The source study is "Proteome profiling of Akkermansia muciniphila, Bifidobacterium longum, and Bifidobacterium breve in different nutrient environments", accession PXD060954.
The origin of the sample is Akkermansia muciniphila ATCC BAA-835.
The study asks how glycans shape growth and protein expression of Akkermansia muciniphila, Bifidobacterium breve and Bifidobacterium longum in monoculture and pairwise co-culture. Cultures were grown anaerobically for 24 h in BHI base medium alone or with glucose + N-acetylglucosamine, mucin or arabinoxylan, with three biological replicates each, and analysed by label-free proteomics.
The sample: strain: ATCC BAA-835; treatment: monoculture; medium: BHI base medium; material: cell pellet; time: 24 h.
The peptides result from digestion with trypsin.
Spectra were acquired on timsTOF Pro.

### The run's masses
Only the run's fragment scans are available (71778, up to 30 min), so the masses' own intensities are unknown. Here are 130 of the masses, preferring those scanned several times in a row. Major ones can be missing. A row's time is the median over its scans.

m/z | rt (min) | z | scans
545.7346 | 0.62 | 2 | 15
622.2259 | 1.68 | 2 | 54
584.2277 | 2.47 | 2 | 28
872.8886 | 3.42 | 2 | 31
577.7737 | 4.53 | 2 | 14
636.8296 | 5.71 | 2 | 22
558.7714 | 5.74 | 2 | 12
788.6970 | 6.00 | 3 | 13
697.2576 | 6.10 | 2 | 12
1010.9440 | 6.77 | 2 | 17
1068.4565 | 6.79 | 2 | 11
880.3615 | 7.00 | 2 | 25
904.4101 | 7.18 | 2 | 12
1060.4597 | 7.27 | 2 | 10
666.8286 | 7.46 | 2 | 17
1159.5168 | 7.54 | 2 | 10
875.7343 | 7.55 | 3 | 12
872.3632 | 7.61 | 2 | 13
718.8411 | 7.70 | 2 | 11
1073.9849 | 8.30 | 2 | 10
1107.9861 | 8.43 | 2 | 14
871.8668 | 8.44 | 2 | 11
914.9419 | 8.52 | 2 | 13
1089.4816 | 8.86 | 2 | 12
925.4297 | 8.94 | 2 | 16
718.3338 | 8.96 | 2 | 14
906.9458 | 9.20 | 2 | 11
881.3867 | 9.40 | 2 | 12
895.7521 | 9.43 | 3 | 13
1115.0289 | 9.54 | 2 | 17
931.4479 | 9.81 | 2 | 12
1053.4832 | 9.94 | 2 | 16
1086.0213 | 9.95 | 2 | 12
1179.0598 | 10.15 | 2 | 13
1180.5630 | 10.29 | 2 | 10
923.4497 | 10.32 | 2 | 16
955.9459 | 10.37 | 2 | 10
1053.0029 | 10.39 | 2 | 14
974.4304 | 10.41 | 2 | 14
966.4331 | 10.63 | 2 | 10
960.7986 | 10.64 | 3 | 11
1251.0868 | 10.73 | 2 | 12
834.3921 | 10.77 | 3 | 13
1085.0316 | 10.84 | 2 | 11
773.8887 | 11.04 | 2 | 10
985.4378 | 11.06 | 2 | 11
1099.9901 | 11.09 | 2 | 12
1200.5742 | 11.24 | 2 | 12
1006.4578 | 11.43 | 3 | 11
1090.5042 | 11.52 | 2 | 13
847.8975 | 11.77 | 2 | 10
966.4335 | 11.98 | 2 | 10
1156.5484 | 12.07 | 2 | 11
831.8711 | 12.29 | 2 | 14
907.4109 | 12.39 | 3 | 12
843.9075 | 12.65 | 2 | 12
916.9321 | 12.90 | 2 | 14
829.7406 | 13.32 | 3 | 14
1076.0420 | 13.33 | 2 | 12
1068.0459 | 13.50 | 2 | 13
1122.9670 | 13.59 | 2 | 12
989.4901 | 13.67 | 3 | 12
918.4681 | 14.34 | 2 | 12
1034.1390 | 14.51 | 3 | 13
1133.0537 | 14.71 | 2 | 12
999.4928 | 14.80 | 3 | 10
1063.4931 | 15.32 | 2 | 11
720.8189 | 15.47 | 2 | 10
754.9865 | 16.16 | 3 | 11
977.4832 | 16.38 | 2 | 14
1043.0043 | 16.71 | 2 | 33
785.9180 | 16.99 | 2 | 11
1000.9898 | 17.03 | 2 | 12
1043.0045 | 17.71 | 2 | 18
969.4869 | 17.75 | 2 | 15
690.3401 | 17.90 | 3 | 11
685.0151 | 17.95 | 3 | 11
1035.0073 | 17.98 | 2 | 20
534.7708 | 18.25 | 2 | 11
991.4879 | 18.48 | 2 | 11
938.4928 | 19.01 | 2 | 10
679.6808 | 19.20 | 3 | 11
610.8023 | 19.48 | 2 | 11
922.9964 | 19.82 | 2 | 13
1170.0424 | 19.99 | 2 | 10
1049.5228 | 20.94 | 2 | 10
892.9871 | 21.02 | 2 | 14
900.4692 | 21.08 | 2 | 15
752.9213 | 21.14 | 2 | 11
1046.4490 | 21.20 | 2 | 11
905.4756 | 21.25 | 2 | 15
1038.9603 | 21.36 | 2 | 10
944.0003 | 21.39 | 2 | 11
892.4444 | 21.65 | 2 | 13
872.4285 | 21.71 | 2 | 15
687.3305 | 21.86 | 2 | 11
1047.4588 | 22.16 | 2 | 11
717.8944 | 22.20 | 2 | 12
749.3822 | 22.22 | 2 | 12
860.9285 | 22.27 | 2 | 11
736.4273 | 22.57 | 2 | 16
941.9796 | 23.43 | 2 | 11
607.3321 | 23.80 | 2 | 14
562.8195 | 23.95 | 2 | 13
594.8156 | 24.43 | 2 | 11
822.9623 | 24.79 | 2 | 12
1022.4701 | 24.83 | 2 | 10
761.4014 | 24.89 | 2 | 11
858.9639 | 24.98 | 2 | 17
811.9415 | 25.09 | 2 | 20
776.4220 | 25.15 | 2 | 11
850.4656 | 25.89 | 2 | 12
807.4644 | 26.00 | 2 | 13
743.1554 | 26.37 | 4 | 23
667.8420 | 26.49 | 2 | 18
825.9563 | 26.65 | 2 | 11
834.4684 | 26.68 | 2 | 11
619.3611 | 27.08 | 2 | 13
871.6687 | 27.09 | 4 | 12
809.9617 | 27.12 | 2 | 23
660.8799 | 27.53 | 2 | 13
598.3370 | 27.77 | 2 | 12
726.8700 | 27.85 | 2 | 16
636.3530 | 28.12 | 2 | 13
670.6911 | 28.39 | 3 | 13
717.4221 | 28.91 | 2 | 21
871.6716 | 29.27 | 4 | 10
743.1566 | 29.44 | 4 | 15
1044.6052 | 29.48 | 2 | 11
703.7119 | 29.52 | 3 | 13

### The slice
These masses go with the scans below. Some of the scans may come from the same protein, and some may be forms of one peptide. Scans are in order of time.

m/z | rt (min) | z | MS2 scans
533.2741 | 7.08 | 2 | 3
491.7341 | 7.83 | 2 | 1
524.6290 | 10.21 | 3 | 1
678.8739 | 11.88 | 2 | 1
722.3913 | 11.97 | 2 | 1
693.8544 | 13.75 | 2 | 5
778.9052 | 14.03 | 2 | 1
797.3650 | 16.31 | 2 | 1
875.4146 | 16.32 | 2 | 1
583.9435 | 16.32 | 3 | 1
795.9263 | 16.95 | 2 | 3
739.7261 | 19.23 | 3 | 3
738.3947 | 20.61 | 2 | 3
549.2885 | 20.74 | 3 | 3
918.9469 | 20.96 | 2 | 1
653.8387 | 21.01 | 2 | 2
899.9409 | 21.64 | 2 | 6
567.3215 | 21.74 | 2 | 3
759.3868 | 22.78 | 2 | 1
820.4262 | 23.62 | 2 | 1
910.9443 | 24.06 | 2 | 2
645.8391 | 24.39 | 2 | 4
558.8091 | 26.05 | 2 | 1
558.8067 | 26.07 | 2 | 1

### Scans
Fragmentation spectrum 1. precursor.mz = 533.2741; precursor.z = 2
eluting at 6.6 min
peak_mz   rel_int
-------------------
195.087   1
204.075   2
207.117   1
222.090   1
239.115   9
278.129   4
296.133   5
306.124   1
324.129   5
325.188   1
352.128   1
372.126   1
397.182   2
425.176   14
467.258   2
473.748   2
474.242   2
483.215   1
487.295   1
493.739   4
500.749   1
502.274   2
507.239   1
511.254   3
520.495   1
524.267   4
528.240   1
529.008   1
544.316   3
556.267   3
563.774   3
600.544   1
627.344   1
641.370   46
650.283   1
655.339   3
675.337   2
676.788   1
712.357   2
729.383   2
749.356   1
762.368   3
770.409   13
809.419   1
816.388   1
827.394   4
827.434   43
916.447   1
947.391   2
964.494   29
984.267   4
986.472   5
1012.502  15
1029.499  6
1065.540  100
Best match: THGEPGAVAAR
Posterior probability: 0.99
Source protein: inorganic diphosphatase (Amuc_1225, B2URG5)
Ions assigned:
- 487.295: y(5)
- 544.316: y(6)
- 641.370: y(7)
- 770.409: y(8)
- 827.434: y(9)
- 964.494: y(10)
- 239.115: b(2)
- 296.133: b(3)
- 425.176: b(4)
- 650.283: b(7)
- 749.356: b(8)
- 809.419: y(9)-H2O
- 473.748: y(10)-H2O^2+
- 474.242: y(10)-NH3^2+
- 278.129: b(3)-H2O
- 397.182: a(4)
- 524.267: p-H2O^2+
- 1065.540: p
- 195.087: int. HG
- 324.129: int. HGE
- 325.188: int. PGAV
- 467.258: int. PGAVAA

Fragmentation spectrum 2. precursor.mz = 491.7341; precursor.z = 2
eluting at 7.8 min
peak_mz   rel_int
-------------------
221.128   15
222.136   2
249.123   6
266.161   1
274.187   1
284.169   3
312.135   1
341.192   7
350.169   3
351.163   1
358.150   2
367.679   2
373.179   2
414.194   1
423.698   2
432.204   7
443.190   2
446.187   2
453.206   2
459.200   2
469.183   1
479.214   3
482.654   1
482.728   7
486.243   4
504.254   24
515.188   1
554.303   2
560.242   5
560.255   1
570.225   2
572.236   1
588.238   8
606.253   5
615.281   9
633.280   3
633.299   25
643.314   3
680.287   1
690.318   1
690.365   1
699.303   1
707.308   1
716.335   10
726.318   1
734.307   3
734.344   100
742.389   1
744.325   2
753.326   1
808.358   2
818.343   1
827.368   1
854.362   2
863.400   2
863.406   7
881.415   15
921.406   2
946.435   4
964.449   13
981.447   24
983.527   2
Best match: TFTEYGHK
Posterior probability: 0.99
Source protein: inorganic diphosphatase (Amuc_1225, B2URG5)
Ions assigned:
- 284.169: y(2)
- 341.192: y(3)
- 504.254: y(4)
- 633.299: y(5)
- 734.344: y(6)
- 367.679: y(6)^2+
- 881.415: y(7)
- 249.123: b(2)
- 350.169: b(3)
- 479.214: b(4)
- 699.303: b(6)
- 266.161: y(2)-H2O
- 486.243: y(4)-H2O
- 615.281: y(5)-H2O
- 716.335: y(6)-H2O
- 863.406: y(7)-H2O
- 432.204: y(7)-H2O^2+
- 818.343: b(7)-H2O
- 221.128: a(2)
- 482.728: p-H2O^2+
- 358.150: int. YGH

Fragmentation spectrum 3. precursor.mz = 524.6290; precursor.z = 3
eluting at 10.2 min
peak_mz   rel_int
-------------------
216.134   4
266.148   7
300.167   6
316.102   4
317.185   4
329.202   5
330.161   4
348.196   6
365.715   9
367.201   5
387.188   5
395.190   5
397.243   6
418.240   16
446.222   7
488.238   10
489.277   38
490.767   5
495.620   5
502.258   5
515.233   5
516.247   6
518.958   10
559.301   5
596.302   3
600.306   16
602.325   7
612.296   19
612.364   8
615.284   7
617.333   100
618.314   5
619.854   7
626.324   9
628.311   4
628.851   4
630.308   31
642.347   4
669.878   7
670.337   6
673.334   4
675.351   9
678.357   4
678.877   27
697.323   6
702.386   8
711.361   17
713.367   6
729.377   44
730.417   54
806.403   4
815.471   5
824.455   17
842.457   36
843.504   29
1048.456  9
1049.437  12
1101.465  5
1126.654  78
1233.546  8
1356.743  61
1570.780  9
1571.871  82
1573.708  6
Best match: SKTEPSVIIQADRK
Posterior probability: 0.99
Source protein: inorganic diphosphatase (Amuc_1225, B2URG5)
Ions assigned:
- 418.240: y(3)
- 489.277: y(4)
- 617.333: y(5)
- 730.417: y(6)
- 365.715: y(6)^2+
- 843.504: y(7)
- 1126.654: y(10)
- 1356.743: y(12)
- 678.877: y(12)^2+
- 495.620: y(13)^3+
- 216.134: b(2)
- 317.185: b(3)
- 446.222: b(4)
- 630.308: b(6)
- 729.377: b(7)
- 842.457: b(8)
- 600.306: y(5)-NH3
- 300.167: y(5)-H2O^2+
- 669.878: y(12)-H2O^2+
- 612.296: b(6)-H2O
- 711.361: b(7)-H2O
- 824.455: b(8)-H2O
- 626.324: b(12)-H2O^2+
- 518.958: p-NH3^3+
- 1571.871: p
- 397.243: int. PSVI

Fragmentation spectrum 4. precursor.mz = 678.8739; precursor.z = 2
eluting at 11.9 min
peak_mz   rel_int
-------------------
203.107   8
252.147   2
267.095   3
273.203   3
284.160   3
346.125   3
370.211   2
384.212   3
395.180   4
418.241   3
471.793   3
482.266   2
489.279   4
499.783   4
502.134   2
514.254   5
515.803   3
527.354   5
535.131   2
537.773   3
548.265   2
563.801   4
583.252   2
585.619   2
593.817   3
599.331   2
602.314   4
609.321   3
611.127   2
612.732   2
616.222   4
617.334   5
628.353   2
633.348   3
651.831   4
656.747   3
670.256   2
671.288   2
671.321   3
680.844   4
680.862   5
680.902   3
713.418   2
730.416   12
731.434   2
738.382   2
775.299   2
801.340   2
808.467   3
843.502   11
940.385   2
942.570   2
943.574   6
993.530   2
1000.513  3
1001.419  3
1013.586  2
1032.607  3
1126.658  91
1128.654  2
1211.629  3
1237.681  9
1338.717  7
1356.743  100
Relative to scan 3, the neutral mass is about 215.13 Da lighter. Shared peaks include scan 3's y(3), y(4), y(5), y(6), y(7) and y(10). Moved by the same mass: that scan's b(7) to 514.254 (b(5) here).
Best match: TEPSVIIQADRK
Posterior probability: 0.99
Source protein: inorganic diphosphatase (Amuc_1225, B2URG5)
Ions assigned:
- 418.241: y(3)
- 489.279: y(4)
- 617.334: y(5)
- 730.416: y(6)
- 843.502: y(7)
- 942.570: y(8)
- 471.793: y(8)^2+
- 1126.658: y(10)
- 628.353: y(11)^2+
- 514.254: b(5)
- 599.331: y(5)-H2O
- 1237.681: y(11)-H2O
- 609.321: b(6)-H2O
- 1356.743: p
- 284.160: int. PSV

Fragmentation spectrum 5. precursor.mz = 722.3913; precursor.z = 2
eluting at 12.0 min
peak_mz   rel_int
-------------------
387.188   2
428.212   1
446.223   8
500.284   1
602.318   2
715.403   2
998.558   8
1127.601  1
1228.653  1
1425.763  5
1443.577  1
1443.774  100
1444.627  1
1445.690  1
Against scan 3, the neutral mass is about 128.10 Da lighter. Recurring here: that scan's b(4). Shifted by that mass: scan 3's y(6) to 602.318 (y(5) here), y(7) to 715.403 (y(6) here), y(10) to 998.558 (y(9) here), y(12) to 1228.653 (y(11) here).
Best match: SKTEPSVIIQADR
Posterior probability: 0.90
Source protein: inorganic diphosphatase (Amuc_1225, B2URG5)
Ions assigned:
- 602.318: y(5)
- 715.403: y(6)
- 998.558: y(9)
- 1127.601: y(10)
- 1228.653: y(11)
- 446.223: b(4)
- 428.212: b(4)-H2O
- 1443.774: p

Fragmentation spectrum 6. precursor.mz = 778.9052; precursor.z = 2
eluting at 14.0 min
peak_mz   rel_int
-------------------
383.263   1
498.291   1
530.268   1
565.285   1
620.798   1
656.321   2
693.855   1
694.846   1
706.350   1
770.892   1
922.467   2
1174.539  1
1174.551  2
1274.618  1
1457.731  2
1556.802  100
Best match: VALVDHNEFSQAVK
Posterior probability: 0.90
Source protein: inorganic diphosphatase (Amuc_1225, B2URG5)
Ions assigned:
- 922.467: y(8)
- 530.268: y(9)^2+
- 1174.551: y(10)
- 693.855: y(12)^2+
- 1457.731: y(13)
- 383.263: b(4)
- 498.291: b(5)
- 620.798: b(11)^2+
- 656.321: b(12)^2+
- 1556.802: p

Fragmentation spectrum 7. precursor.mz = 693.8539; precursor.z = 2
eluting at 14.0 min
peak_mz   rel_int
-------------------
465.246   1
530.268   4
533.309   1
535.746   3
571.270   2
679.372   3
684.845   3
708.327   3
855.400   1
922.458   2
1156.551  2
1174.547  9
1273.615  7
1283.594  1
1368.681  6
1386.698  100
Against scan 6, this peptide measures about 170.10 Da lighter. Shared peaks include that scan's y(8), y(9)^2+ and y(10). Moved by the same mass, divided by the ion's charge: scan 6's b(11)^2+ to 535.746 (b(9)^2+ here), b(12)^2+ to 571.270 (b(10)^2+ here).
Best match: LVDHNEFSQAVK
Posterior probability: 0.99
Source protein: inorganic diphosphatase (Amuc_1225, B2URG5)
Ions assigned:
- 679.372: y(6)
- 922.458: y(8)
- 530.268: y(9)^2+
- 1174.547: y(10)
- 1273.615: y(11)
- 465.246: b(4)
- 708.327: b(6)
- 855.400: b(7)
- 535.746: b(9)^2+
- 571.270: b(10)^2+
- 1156.551: y(10)-H2O
- 684.845: p-H2O^2+
- 1386.698: p

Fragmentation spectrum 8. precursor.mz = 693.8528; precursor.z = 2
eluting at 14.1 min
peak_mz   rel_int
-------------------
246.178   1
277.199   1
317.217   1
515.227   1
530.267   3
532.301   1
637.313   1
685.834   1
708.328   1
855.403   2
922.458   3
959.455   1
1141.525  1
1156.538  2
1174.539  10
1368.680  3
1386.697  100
The same precursor as scan 7 and at about the same time. Shared peaks include that scan's b(6), b(7), y(8), y(9)^2+ and y(10).
Best match: LVDHNEFSQAVK
Posterior probability: 0.99
Source protein: inorganic diphosphatase (Amuc_1225, B2URG5)
Ions assigned:
- 246.178: y(2)
- 317.217: y(3)
- 532.301: y(5)
- 922.458: y(8)
- 530.267: y(9)^2+
- 1174.539: y(10)
- 637.313: y(11)^2+
- 708.328: b(6)
- 855.403: b(7)
- 1141.525: b(10)
- 1156.538: y(10)-H2O
- 1386.697: p

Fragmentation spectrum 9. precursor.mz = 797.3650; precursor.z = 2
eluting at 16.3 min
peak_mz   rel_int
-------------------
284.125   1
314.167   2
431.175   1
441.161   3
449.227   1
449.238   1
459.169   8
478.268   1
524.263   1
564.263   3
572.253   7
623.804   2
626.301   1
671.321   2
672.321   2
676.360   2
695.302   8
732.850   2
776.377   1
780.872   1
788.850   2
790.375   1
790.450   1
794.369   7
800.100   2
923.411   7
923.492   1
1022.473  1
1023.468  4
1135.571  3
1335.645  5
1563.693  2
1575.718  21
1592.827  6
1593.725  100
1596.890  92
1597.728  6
Best match: EEAEIVEVMDHHR
Posterior probability: 0.99
Source protein: inorganic diphosphatase (Amuc_1225, B2URG5)
Ions assigned:
- 449.238: y(3)
- 564.263: y(4)
- 695.302: y(5)
- 794.369: y(6)
- 923.411: y(7)
- 1022.473: y(8)
- 1135.571: y(9)
- 1335.645: y(11)
- 732.850: y(12)^2+
- 459.169: b(4)
- 572.253: b(5)
- 671.321: b(6)
- 623.804: y(10)-H2O^2+
- 441.161: b(4)-H2O
- 431.175: a(4)
- 788.850: p-NH3^2+
- 1593.725: p

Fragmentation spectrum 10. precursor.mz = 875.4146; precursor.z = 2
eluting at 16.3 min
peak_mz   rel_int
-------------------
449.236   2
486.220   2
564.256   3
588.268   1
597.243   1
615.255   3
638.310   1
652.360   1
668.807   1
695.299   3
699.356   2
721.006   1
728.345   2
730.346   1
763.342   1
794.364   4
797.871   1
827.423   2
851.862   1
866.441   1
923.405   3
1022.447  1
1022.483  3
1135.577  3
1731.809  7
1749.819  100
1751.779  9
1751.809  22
Compared with scan 9, this peptide measures about 156.10 Da heavier. The peaks in common include scan 9's y(3), y(4), y(5), y(6), y(7), y(8) and y(9). Shifted by that mass: scan 9's b(4) to 615.255 (b(6) here), b(5) to 728.345 (b(7) here), b(6) to 827.423 (b(8) here).
Best match: GVEEAEIVEVMDHHR
Posterior probability: 0.99
Source protein: inorganic diphosphatase (Amuc_1225, B2URG5)
Ions assigned:
- 449.236: y(3)
- 564.256: y(4)
- 695.299: y(5)
- 794.364: y(6)
- 923.405: y(7)
- 1022.483: y(8)
- 1135.577: y(9)
- 486.220: b(5)
- 615.255: b(6)
- 728.345: b(7)
- 827.423: b(8)
- 597.243: b(6)-H2O
- 1749.819: p

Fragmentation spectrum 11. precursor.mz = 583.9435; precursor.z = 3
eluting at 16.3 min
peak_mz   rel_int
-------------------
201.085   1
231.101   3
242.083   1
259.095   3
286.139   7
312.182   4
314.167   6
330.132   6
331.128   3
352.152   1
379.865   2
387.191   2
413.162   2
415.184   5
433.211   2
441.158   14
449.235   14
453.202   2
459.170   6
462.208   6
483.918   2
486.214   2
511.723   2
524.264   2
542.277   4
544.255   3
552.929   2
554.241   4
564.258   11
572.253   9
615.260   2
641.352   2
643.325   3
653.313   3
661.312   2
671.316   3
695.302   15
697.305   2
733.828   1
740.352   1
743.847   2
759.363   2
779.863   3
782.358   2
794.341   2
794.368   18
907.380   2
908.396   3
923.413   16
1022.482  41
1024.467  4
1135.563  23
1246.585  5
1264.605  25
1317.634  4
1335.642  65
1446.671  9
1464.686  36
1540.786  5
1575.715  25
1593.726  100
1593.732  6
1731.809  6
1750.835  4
The same neutral mass as scan 10, in a different charge state and at about the same time. Recurring here: scan 10's b(6), y(3), y(4), y(5), y(6), y(7), y(8) and y(9).
Best match: GVEEAEIVEVMDHHR
Posterior probability: 0.99
Source protein: inorganic diphosphatase (Amuc_1225, B2URG5)
Ions assigned:
- 449.235: y(3)
- 564.258: y(4)
- 695.302: y(5)
- 794.368: y(6)
- 923.413: y(7)
- 462.208: y(7)^2+
- 1022.482: y(8)
- 1135.563: y(9)
- 1264.605: y(10)
- 1335.642: y(11)
- 1464.686: y(12)
- 1593.732: y(13)
- 286.139: b(3)
- 415.184: b(4)
- 486.214: b(5)
- 615.260: b(6)
- 1575.715: b(14)
- 453.202: y(7)-H2O^2+
- 1246.585: y(10)-H2O
- 1317.634: y(11)-H2O
- 1446.671: y(12)-H2O
- 201.085: int. EA
- 459.170: int. EEAE

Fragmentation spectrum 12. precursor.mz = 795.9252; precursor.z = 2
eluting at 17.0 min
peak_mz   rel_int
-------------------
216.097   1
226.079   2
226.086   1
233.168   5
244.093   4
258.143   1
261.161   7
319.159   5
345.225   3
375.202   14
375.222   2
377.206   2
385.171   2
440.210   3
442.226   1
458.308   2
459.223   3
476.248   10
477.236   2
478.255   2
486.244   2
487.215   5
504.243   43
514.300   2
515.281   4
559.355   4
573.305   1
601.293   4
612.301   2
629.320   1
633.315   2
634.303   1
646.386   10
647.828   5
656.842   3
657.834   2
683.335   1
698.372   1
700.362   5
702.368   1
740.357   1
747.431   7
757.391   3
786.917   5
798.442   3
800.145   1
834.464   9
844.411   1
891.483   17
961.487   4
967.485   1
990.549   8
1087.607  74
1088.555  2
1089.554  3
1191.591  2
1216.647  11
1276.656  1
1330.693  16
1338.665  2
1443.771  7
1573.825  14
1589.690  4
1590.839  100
Best match: FLNEPVGSTSTLVAR
Posterior probability: 0.99
Source protein: inorganic diphosphatase (Amuc_1225, B2URG5)
Ions assigned:
- 345.225: y(3)
- 458.308: y(4)
- 559.355: y(5)
- 646.386: y(6)
- 747.431: y(7)
- 834.464: y(8)
- 891.483: y(9)
- 990.549: y(10)
- 1087.607: y(11)
- 1216.647: y(12)
- 1330.693: y(13)
- 1443.771: y(14)
- 261.161: b(2)
- 375.202: b(3)
- 504.243: b(4)
- 601.293: b(5)
- 700.362: b(6)
- 757.391: b(7)
- 844.411: b(8)
- 656.842: y(13)-H2O^2+
- 487.215: b(4)-NH3
- 683.335: b(6)-NH3
- 740.357: b(7)-NH3
- 233.168: a(2)
- 476.248: a(4)
- 573.305: a(5)
- 786.917: p-H2O^2+
- 1590.839: p
- 216.097: int. NE-CO
- 244.093: int. NE
- 440.210: int. NEPV
- 442.226: int. PVGST

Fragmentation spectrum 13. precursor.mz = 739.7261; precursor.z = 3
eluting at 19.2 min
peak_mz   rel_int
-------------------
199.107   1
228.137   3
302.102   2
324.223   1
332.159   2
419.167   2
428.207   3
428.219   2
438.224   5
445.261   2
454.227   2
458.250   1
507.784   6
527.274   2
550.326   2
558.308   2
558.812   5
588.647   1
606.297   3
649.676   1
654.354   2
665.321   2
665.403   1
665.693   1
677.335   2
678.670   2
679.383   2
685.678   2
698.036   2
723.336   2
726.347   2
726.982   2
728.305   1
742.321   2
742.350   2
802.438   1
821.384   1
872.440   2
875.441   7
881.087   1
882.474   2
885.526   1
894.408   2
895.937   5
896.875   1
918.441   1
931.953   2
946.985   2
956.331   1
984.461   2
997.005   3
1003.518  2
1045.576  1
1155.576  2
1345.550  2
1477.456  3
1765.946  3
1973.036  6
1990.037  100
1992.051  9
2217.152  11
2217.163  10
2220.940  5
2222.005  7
Best match: AGVPEPILIHDVTPTAGTIC[Carbamidomethyl]R
Posterior probability: 0.90
Source protein: inorganic diphosphatase (Amuc_1225, B2URG5)
Ions assigned:
- 606.297: y(5)
- 677.335: y(6)
- 875.441: y(8)
- 438.224: y(8)^2+
- 882.474: y(16)^2+
- 946.985: y(17)^2+
- 1990.037: y(18)
- 228.137: b(3)
- 454.227: b(5)
- 1973.036: y(18)-NH3
- 2217.163: p
- 199.107: int. TP

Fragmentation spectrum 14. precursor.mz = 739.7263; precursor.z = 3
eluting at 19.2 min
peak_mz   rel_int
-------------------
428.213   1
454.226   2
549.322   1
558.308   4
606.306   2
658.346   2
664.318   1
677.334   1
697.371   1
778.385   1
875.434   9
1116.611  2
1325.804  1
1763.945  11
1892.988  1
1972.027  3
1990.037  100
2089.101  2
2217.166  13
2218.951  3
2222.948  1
Same precursor as scan 13 and at about the same time. Shared peaks include scan 13's b(5), y(5), y(6), y(8) and y(18).
Best match: AGVPEPILIHDVTPTAGTIC[Carbamidomethyl]R
Posterior probability: 0.90
Source protein: inorganic diphosphatase (Amuc_1225, B2URG5)
Ions assigned:
- 606.306: y(5)
- 677.334: y(6)
- 778.385: y(7)
- 875.434: y(8)
- 664.318: y(12)^2+
- 1763.945: y(16)
- 1892.988: y(17)
- 1990.037: y(18)
- 2089.101: y(19)
- 454.226: b(5)
- 1972.027: y(18)-H2O
- 2217.166: p
- 428.213: int. PTAGT

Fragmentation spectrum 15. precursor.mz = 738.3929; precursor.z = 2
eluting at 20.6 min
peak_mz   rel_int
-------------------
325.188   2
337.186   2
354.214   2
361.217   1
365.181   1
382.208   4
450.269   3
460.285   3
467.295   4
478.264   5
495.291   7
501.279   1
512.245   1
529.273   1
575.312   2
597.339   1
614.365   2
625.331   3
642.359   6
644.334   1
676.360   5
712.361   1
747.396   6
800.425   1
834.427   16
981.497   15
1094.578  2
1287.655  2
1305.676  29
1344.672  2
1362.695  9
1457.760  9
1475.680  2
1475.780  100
Best match: LGPNLFSATDVVSR
Posterior probability: 0.99
Source protein: inorganic diphosphatase (Amuc_1225, B2URG5)
Ions assigned:
- 361.217: y(3)
- 460.285: y(4)
- 575.312: y(5)
- 676.360: y(6)
- 747.396: y(7)
- 834.427: y(8)
- 981.497: y(9)
- 1094.578: y(10)
- 1305.676: y(12)
- 1362.695: y(13)
- 382.208: b(4)
- 495.291: b(5)
- 642.359: b(6)
- 800.425: b(8)
- 1287.655: y(12)-H2O
- 644.334: y(12)-H2O^2+
- 365.181: b(4)-NH3
- 478.264: b(5)-NH3
- 625.331: b(6)-NH3
- 712.361: b(7)-NH3
- 354.214: a(4)
- 467.295: a(5)
- 614.365: a(6)
- 1475.780: p
- 325.188: int. PNL

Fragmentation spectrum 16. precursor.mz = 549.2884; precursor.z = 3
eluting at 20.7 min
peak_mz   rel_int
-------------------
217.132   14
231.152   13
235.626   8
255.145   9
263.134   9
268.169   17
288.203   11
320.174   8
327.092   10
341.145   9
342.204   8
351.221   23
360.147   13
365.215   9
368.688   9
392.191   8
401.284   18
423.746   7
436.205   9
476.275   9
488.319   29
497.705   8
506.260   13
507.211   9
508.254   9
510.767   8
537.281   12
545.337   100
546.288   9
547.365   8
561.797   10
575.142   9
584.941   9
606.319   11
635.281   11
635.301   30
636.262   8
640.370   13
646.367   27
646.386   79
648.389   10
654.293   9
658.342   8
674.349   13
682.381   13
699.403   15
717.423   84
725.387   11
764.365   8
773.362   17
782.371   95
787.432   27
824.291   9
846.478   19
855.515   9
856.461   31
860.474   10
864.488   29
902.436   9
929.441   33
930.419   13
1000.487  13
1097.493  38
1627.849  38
Best match: KFTEEFFATGSLLR
Posterior probability: 0.99
Source protein: inorganic diphosphatase (Amuc_1225, B2URG5)
Ions assigned:
- 288.203: y(2)
- 401.284: y(3)
- 488.319: y(4)
- 545.337: y(5)
- 646.386: y(6)
- 717.423: y(7)
- 864.488: y(8)
- 506.260: b(4)
- 635.301: b(5)
- 782.371: b(6)
- 929.441: b(7)
- 1000.487: b(8)
- 699.403: y(7)-H2O
- 846.478: y(8)-H2O
- 423.746: y(8)-H2O^2+
- 561.797: y(10)-H2O^2+
- 764.365: b(6)-H2O
- 507.211: int. FTEE

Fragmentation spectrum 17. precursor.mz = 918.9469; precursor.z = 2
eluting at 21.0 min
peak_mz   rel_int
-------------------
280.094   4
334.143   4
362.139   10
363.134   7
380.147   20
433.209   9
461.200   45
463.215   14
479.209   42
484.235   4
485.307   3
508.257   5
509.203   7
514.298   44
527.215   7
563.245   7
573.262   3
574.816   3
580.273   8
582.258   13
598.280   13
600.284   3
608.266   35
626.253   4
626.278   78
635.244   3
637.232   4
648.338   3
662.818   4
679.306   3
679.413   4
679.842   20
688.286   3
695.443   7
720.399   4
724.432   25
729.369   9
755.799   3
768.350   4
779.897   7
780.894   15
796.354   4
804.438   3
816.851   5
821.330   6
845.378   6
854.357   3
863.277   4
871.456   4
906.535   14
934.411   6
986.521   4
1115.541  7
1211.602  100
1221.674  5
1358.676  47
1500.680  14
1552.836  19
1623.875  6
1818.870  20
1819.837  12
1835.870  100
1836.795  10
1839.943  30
Best match: DYTVFPENM[Oxidation]PLPELR
Posterior probability: 0.99
Source protein: inorganic diphosphatase (Amuc_1225, B2URG5)
Ions assigned:
- 514.298: y(4)
- 724.432: y(6)
- 871.456: y(7)
- 1211.602: y(10)
- 1358.676: y(11)
- 679.842: y(11)^2+
- 729.369: y(12)^2+
- 779.897: y(13)^2+
- 380.147: b(3)
- 479.209: b(4)
- 626.278: b(5)
- 362.139: b(3)-H2O
- 461.200: b(4)-H2O
- 608.266: b(5)-H2O
- 598.280: a(5)

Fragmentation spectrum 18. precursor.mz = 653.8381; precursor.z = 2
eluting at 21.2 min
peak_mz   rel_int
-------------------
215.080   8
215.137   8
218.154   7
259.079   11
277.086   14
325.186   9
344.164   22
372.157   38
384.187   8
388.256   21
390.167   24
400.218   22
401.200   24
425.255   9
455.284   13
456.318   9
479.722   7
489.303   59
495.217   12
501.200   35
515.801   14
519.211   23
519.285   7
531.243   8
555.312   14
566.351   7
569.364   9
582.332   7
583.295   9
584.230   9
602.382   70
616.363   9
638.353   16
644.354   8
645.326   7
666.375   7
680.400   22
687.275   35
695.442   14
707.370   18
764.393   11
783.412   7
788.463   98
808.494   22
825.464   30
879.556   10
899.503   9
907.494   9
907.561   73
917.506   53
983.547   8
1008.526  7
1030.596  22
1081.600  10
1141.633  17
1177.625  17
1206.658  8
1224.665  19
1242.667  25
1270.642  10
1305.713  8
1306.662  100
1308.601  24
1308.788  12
Best match: EM[Oxidation]LEWLTGIAK
Posterior probability: 0.99
Source protein: inorganic diphosphatase (Amuc_1225, B2URG5)
Ions assigned:
- 218.154: y(2)
- 388.256: y(4)
- 489.303: y(5)
- 602.382: y(6)
- 788.463: y(7)
- 917.506: y(8)
- 1030.596: y(9)
- 515.801: y(9)^2+
- 1177.625: y(10)
- 277.086: b(2)
- 390.167: b(3)
- 519.211: b(4)
- 899.503: y(8)-H2O
- 259.079: b(2)-H2O
- 372.157: b(3)-H2O
- 501.200: b(4)-H2O
- 687.275: b(5)-H2O
- 645.326: p-NH3^2+
- 1306.662: p
- 215.137: int. LT

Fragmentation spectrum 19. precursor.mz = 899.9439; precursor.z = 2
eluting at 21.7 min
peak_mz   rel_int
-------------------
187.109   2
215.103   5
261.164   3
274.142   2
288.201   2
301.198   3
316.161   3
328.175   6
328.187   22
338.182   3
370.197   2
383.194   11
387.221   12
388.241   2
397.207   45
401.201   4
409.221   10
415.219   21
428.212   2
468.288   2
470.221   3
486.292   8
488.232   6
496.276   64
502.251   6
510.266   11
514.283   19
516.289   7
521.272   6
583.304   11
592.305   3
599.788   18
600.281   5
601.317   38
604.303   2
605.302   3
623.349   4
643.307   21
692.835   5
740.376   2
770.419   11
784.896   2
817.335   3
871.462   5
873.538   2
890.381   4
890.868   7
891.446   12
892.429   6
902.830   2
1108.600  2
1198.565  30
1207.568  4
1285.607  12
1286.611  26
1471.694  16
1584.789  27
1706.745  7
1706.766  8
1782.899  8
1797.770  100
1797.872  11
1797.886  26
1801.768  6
Best match: DVISVSPDDTFLTAYR
Posterior probability: 0.99
Source protein: inorganic diphosphatase (Amuc_1225, B2URG5)
Ions assigned:
- 338.182: y(2)
- 409.221: y(3)
- 510.266: y(4)
- 623.349: y(5)
- 770.419: y(6)
- 871.462: y(7)
- 1198.565: y(10)
- 599.788: y(10)^2+
- 1285.607: y(11)
- 643.307: y(11)^2+
- 692.835: y(12)^2+
- 1471.694: y(13)
- 1584.789: y(14)
- 215.103: b(2)
- 328.187: b(3)
- 415.219: b(4)
- 514.283: b(5)
- 601.317: b(6)
- 397.207: b(4)-H2O
- 496.276: b(5)-H2O
- 583.304: b(6)-H2O
- 187.109: a(2)
- 387.221: a(4)
- 486.292: a(5)
- 891.446: p-NH3^2+

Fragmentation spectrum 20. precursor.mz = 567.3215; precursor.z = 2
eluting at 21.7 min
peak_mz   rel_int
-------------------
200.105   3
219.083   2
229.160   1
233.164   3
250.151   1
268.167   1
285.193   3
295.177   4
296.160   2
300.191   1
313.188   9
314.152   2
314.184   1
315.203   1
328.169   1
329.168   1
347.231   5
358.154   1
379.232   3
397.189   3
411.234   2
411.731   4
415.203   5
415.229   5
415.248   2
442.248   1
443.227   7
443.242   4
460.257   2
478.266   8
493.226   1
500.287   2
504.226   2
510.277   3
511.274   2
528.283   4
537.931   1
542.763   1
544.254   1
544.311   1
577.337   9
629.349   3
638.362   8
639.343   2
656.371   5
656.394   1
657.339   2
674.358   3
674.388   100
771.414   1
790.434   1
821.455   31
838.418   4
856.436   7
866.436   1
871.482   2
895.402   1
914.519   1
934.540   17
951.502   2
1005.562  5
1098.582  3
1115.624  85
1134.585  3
Best match: QALFPVMSIK
Posterior probability: 0.99
Source protein: inorganic diphosphatase (Amuc_1225, B2URG5)
Ions assigned:
- 347.231: y(3)
- 478.266: y(4)
- 577.337: y(5)
- 674.388: y(6)
- 821.455: y(7)
- 411.234: y(7)^2+
- 934.540: y(8)
- 1005.562: y(9)
- 200.105: b(2)
- 313.188: b(3)
- 460.257: b(4)
- 656.371: b(6)
- 295.177: b(3)-H2O
- 296.160: b(3)-NH3
- 442.248: b(4)-H2O
- 443.227: b(4)-NH3
- 638.362: b(6)-H2O
- 639.343: b(6)-NH3
- 856.436: b(8)-H2O
- 285.193: a(3)
- 328.169: int. PVM
- 415.203: int. PVMS
- 528.283: int. PVMSI

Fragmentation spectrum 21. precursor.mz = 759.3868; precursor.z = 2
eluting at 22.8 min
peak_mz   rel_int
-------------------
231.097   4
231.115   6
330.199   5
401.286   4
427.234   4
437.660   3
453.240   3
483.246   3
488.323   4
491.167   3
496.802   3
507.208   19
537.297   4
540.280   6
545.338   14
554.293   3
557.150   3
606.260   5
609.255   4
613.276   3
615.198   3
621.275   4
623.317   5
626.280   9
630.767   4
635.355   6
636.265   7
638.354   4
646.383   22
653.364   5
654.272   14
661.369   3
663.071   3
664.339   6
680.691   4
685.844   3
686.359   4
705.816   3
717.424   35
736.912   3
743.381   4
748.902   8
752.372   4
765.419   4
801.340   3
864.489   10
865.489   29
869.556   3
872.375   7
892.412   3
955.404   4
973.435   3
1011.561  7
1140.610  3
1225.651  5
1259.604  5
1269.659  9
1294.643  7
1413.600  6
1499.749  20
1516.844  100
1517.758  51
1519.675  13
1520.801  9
Relative to scan 16, the neutral mass is about 128.08 Da lighter. Shared peaks include that scan's y(3), y(4), y(5), y(6), y(7) and y(8). Shifted by that mass: scan 16's b(5) to 507.208 (b(4) here), b(6) to 654.272 (b(5) here), b(7) to 801.340 (b(6) here).
Best match: FTEEFFATGSLLR
Posterior probability: 0.99
Source protein: inorganic diphosphatase (Amuc_1225, B2URG5)
Ions assigned:
- 401.286: y(3)
- 488.323: y(4)
- 545.338: y(5)
- 646.383: y(6)
- 717.424: y(7)
- 864.489: y(8)
- 1011.561: y(9)
- 1140.610: y(10)
- 1269.659: y(11)
- 685.844: y(12)^2+
- 507.208: b(4)
- 654.272: b(5)
- 801.340: b(6)
- 872.375: b(7)
- 973.435: b(8)
- 231.115: b(2)-H2O
- 636.265: b(5)-H2O
- 955.404: b(8)-H2O
- 626.280: a(5)
- 1517.758: p

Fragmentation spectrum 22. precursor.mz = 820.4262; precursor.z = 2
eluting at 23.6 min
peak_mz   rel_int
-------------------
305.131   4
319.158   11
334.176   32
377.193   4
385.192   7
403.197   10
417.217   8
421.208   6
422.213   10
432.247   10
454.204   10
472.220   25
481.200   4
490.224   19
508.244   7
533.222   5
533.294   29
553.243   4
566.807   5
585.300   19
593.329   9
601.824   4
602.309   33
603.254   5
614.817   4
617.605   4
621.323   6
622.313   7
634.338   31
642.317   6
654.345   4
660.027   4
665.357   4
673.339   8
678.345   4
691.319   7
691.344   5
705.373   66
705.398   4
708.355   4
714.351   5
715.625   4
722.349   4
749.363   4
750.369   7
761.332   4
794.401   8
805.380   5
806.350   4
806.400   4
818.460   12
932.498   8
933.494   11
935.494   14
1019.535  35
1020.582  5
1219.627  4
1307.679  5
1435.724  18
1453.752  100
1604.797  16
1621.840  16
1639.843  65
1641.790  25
Best match: SVFSSLSNIATTIDGK
Posterior probability: 0.99
Source protein: inorganic diphosphatase (Amuc_1225, B2URG5)
Ions assigned:
- 319.158: y(3)
- 432.247: y(4)
- 533.294: y(5)
- 634.338: y(6)
- 705.373: y(7)
- 818.460: y(8)
- 932.498: y(9)
- 1019.535: y(10)
- 566.807: y(11)^2+
- 1453.752: y(14)
- 334.176: b(3)
- 421.208: b(4)
- 508.244: b(5)
- 621.323: b(6)
- 708.355: b(7)
- 935.494: b(9)
- 601.824: y(12)-NH3^2+
- 1435.724: y(14)-H2O
- 403.197: b(4)-H2O
- 490.224: b(5)-H2O
- 805.380: b(8)-NH3
- 593.329: a(6)
- 1639.843: p

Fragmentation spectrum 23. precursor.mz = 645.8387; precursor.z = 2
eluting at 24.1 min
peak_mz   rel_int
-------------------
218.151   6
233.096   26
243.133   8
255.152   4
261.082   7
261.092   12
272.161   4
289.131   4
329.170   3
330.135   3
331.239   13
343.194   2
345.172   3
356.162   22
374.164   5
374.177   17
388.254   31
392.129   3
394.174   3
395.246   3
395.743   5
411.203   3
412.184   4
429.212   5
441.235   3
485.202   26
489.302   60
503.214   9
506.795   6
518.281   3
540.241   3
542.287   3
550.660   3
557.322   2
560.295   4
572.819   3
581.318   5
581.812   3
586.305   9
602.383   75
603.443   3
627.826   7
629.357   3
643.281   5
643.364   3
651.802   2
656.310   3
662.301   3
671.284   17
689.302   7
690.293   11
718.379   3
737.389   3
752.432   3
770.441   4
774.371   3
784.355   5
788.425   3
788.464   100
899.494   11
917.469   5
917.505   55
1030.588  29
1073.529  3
Against scan 18, the neutral mass is about 16.00 Da lighter. Recurring here: scan 18's y(2), y(4), y(5), y(6), y(7), y(8) and y(9). Shifted by that mass: that scan's b(2) to 261.092, b(3) to 374.177, b(4) to 503.214.
Best match: EMLEWLTGIAK
Posterior probability: 0.99
Source protein: inorganic diphosphatase (Amuc_1225, B2URG5)
Ions assigned:
- 218.151: y(2)
- 388.254: y(4)
- 489.302: y(5)
- 602.383: y(6)
- 788.464: y(7)
- 917.505: y(8)
- 1030.588: y(9)
- 581.318: y(10)^2+
- 261.092: b(2)
- 374.177: b(3)
- 503.214: b(4)
- 689.302: b(5)
- 1073.529: b(9)
- 899.494: y(8)-H2O
- 506.795: y(9)-H2O^2+
- 356.162: b(3)-H2O
- 485.202: b(4)-H2O
- 671.284: b(5)-H2O
- 233.096: a(2)
- 243.133: int. LE
- 272.161: int. LTG
- 343.194: int. TGIA
- 411.203: int. LEW-H2O
- 429.212: int. LEW

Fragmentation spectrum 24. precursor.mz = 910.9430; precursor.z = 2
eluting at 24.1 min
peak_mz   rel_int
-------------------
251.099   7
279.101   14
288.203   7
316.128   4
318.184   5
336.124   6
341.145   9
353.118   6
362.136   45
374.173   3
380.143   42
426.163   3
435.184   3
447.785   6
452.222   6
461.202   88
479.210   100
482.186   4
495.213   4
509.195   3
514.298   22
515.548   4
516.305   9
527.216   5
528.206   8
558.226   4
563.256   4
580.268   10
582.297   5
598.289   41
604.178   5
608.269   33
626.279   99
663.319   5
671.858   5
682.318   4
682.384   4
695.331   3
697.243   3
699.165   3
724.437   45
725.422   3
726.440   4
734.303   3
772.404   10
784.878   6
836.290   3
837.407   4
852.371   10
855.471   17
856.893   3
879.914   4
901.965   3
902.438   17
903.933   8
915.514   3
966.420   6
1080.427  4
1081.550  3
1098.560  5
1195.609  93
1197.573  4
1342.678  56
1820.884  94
Relative to scan 17, this peptide measures about 16.01 Da lighter. The peaks in common include scan 17's b(3), b(4), b(5), y(4) and y(6). Moved by the same mass: that scan's y(10) to 1195.609, y(11) to 1342.678.
Best match: DYTVFPENMPLPELR
Posterior probability: 0.99
Source protein: inorganic diphosphatase (Amuc_1225, B2URG5)
Ions assigned:
- 288.203: y(2)
- 514.298: y(4)
- 724.437: y(6)
- 855.471: y(7)
- 1098.560: y(9)
- 1195.609: y(10)
- 1342.678: y(11)
- 279.101: b(2)
- 380.143: b(3)
- 479.210: b(4)
- 626.279: b(5)
- 852.371: b(7)
- 966.420: b(8)
- 663.319: y(11)-NH3^2+
- 362.136: b(3)-H2O
- 461.202: b(4)-H2O
- 608.269: b(5)-H2O
- 1080.427: b(9)-NH3
- 251.099: a(2)
- 598.289: a(5)
- 902.438: p-NH3^2+
- 1820.884: p
- 341.145: int. PEN
- 374.173: int. FPE
- 682.318: int. PENMPL

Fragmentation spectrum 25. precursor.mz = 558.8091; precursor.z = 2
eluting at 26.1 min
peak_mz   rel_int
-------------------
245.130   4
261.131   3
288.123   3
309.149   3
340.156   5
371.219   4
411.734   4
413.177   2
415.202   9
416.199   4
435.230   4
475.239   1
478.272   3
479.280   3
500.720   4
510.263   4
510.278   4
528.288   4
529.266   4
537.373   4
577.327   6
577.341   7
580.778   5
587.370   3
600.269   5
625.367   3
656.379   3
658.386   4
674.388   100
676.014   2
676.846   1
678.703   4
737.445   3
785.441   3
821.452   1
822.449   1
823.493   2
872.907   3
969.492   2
Against scan 20, the neutral mass is about 17.02 Da lighter. Shared peaks include that scan's y(4), y(5), y(6) and y(7).
Best match: [Gln->pyro-Glu]-QALFPVMSIK
Posterior probability: 0.90
Source protein: inorganic diphosphatase (Amuc_1225, B2URG5)
Ions assigned:
- 478.272: y(4)
- 577.341: y(5)
- 674.388: y(6)
- 821.452: y(7)
- 656.379: y(6)-H2O
- 245.130: int. FP
- 415.202: int. PVMS
- 475.239: int. FPVM
- 528.288: int. PVMSI

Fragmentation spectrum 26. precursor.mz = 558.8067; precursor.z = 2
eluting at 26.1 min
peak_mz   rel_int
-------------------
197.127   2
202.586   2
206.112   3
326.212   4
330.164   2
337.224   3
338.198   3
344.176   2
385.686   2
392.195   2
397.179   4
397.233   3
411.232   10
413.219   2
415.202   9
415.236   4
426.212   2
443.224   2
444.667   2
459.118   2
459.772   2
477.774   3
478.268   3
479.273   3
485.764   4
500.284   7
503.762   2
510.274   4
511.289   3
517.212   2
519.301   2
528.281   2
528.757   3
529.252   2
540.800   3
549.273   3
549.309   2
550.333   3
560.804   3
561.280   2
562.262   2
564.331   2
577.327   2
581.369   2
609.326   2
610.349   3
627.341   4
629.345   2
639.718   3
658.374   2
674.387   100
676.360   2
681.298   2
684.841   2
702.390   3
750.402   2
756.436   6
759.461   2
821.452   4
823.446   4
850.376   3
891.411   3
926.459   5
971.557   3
The same precursor as scan 25 and at about the same time. The peaks in common include scan 25's y(4), y(5), y(6) and y(7).
Best match: [Gln->pyro-Glu]-QALFPVMSIK
Posterior probability: 0.85
Close rivals: anything else (0.15)
Source protein: inorganic diphosphatase (Amuc_1225, B2URG5)
Ions assigned:
- 478.268: y(4)
- 577.327: y(5)
- 674.387: y(6)
- 821.452: y(7)
- 411.232: y(7)^2+
- 443.224: b(4)
- 197.127: int. PV
- 528.281: int. PVMSI

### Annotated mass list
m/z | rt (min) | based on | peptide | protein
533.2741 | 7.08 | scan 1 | THGEPGAVAAR | inorganic diphosphatase (B2URG5)
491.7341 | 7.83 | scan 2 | TFTEYGHK | inorganic diphosphatase (B2URG5)
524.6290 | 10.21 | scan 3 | SKTEPSVIIQADRK | inorganic diphosphatase (B2URG5)
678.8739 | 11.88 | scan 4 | TEPSVIIQADRK | inorganic diphosphatase (B2URG5)
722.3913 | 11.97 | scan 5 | SKTEPSVIIQADR | inorganic diphosphatase (B2URG5)
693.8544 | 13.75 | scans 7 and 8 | LVDHNEFSQAVK | inorganic diphosphatase (B2URG5)
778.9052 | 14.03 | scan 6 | VALVDHNEFSQAVK | inorganic diphosphatase (B2URG5)
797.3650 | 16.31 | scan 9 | EEAEIVEVMDHHR | inorganic diphosphatase (B2URG5)
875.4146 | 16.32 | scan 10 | GVEEAEIVEVMDHHR | inorganic diphosphatase (B2URG5)
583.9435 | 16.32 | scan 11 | GVEEAEIVEVMDHHR | inorganic diphosphatase (B2URG5)
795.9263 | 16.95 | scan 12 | FLNEPVGSTSTLVAR | inorganic diphosphatase (B2URG5)
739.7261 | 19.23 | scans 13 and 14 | AGVPEPILIHDVTPTAGTIC[Carbamidomethyl]R | inorganic diphosphatase (B2URG5)
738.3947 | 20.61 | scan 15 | LGPNLFSATDVVSR | inorganic diphosphatase (B2URG5)
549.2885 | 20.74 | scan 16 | KFTEEFFATGSLLR | inorganic diphosphatase (B2URG5)
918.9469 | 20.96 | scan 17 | DYTVFPENM[Oxidation]PLPELR | inorganic diphosphatase (B2URG5)
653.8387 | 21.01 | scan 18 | EM[Oxidation]LEWLTGIAK | inorganic diphosphatase (B2URG5)
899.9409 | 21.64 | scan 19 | DVISVSPDDTFLTAYR | inorganic diphosphatase (B2URG5)
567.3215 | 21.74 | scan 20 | QALFPVMSIK | inorganic diphosphatase (B2URG5)
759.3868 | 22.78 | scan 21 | FTEEFFATGSLLR | inorganic diphosphatase (B2URG5)
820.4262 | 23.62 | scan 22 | SVFSSLSNIATTIDGK | inorganic diphosphatase (B2URG5)
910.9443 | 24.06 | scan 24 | DYTVFPENMPLPELR | inorganic diphosphatase (B2URG5)
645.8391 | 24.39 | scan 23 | EMLEWLTGIAK | inorganic diphosphatase (B2URG5)
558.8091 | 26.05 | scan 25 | [Gln->pyro-Glu]-QALFPVMSIK | inorganic diphosphatase (B2URG5)
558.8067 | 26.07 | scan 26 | [Gln->pyro-Glu]-QALFPVMSIK | inorganic diphosphatase (B2URG5)

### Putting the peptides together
- Scans 1, 2, 3, 4, 5, 6, 7, 8, 9, 10, 11, 12, 13, 14, 15, 16, 17, 18, 19, 20, 21, 22, 23, 24, 25 and 26: 19 peptides of inorganic diphosphatase (Amuc_1225, B2URG5). These scans cover residues 36-46, 61-81, 83-98, 142-157, 271-285, 293-302, 323-351, 364-378, 417-427, 432-467 and 535-548 of its 563 residues.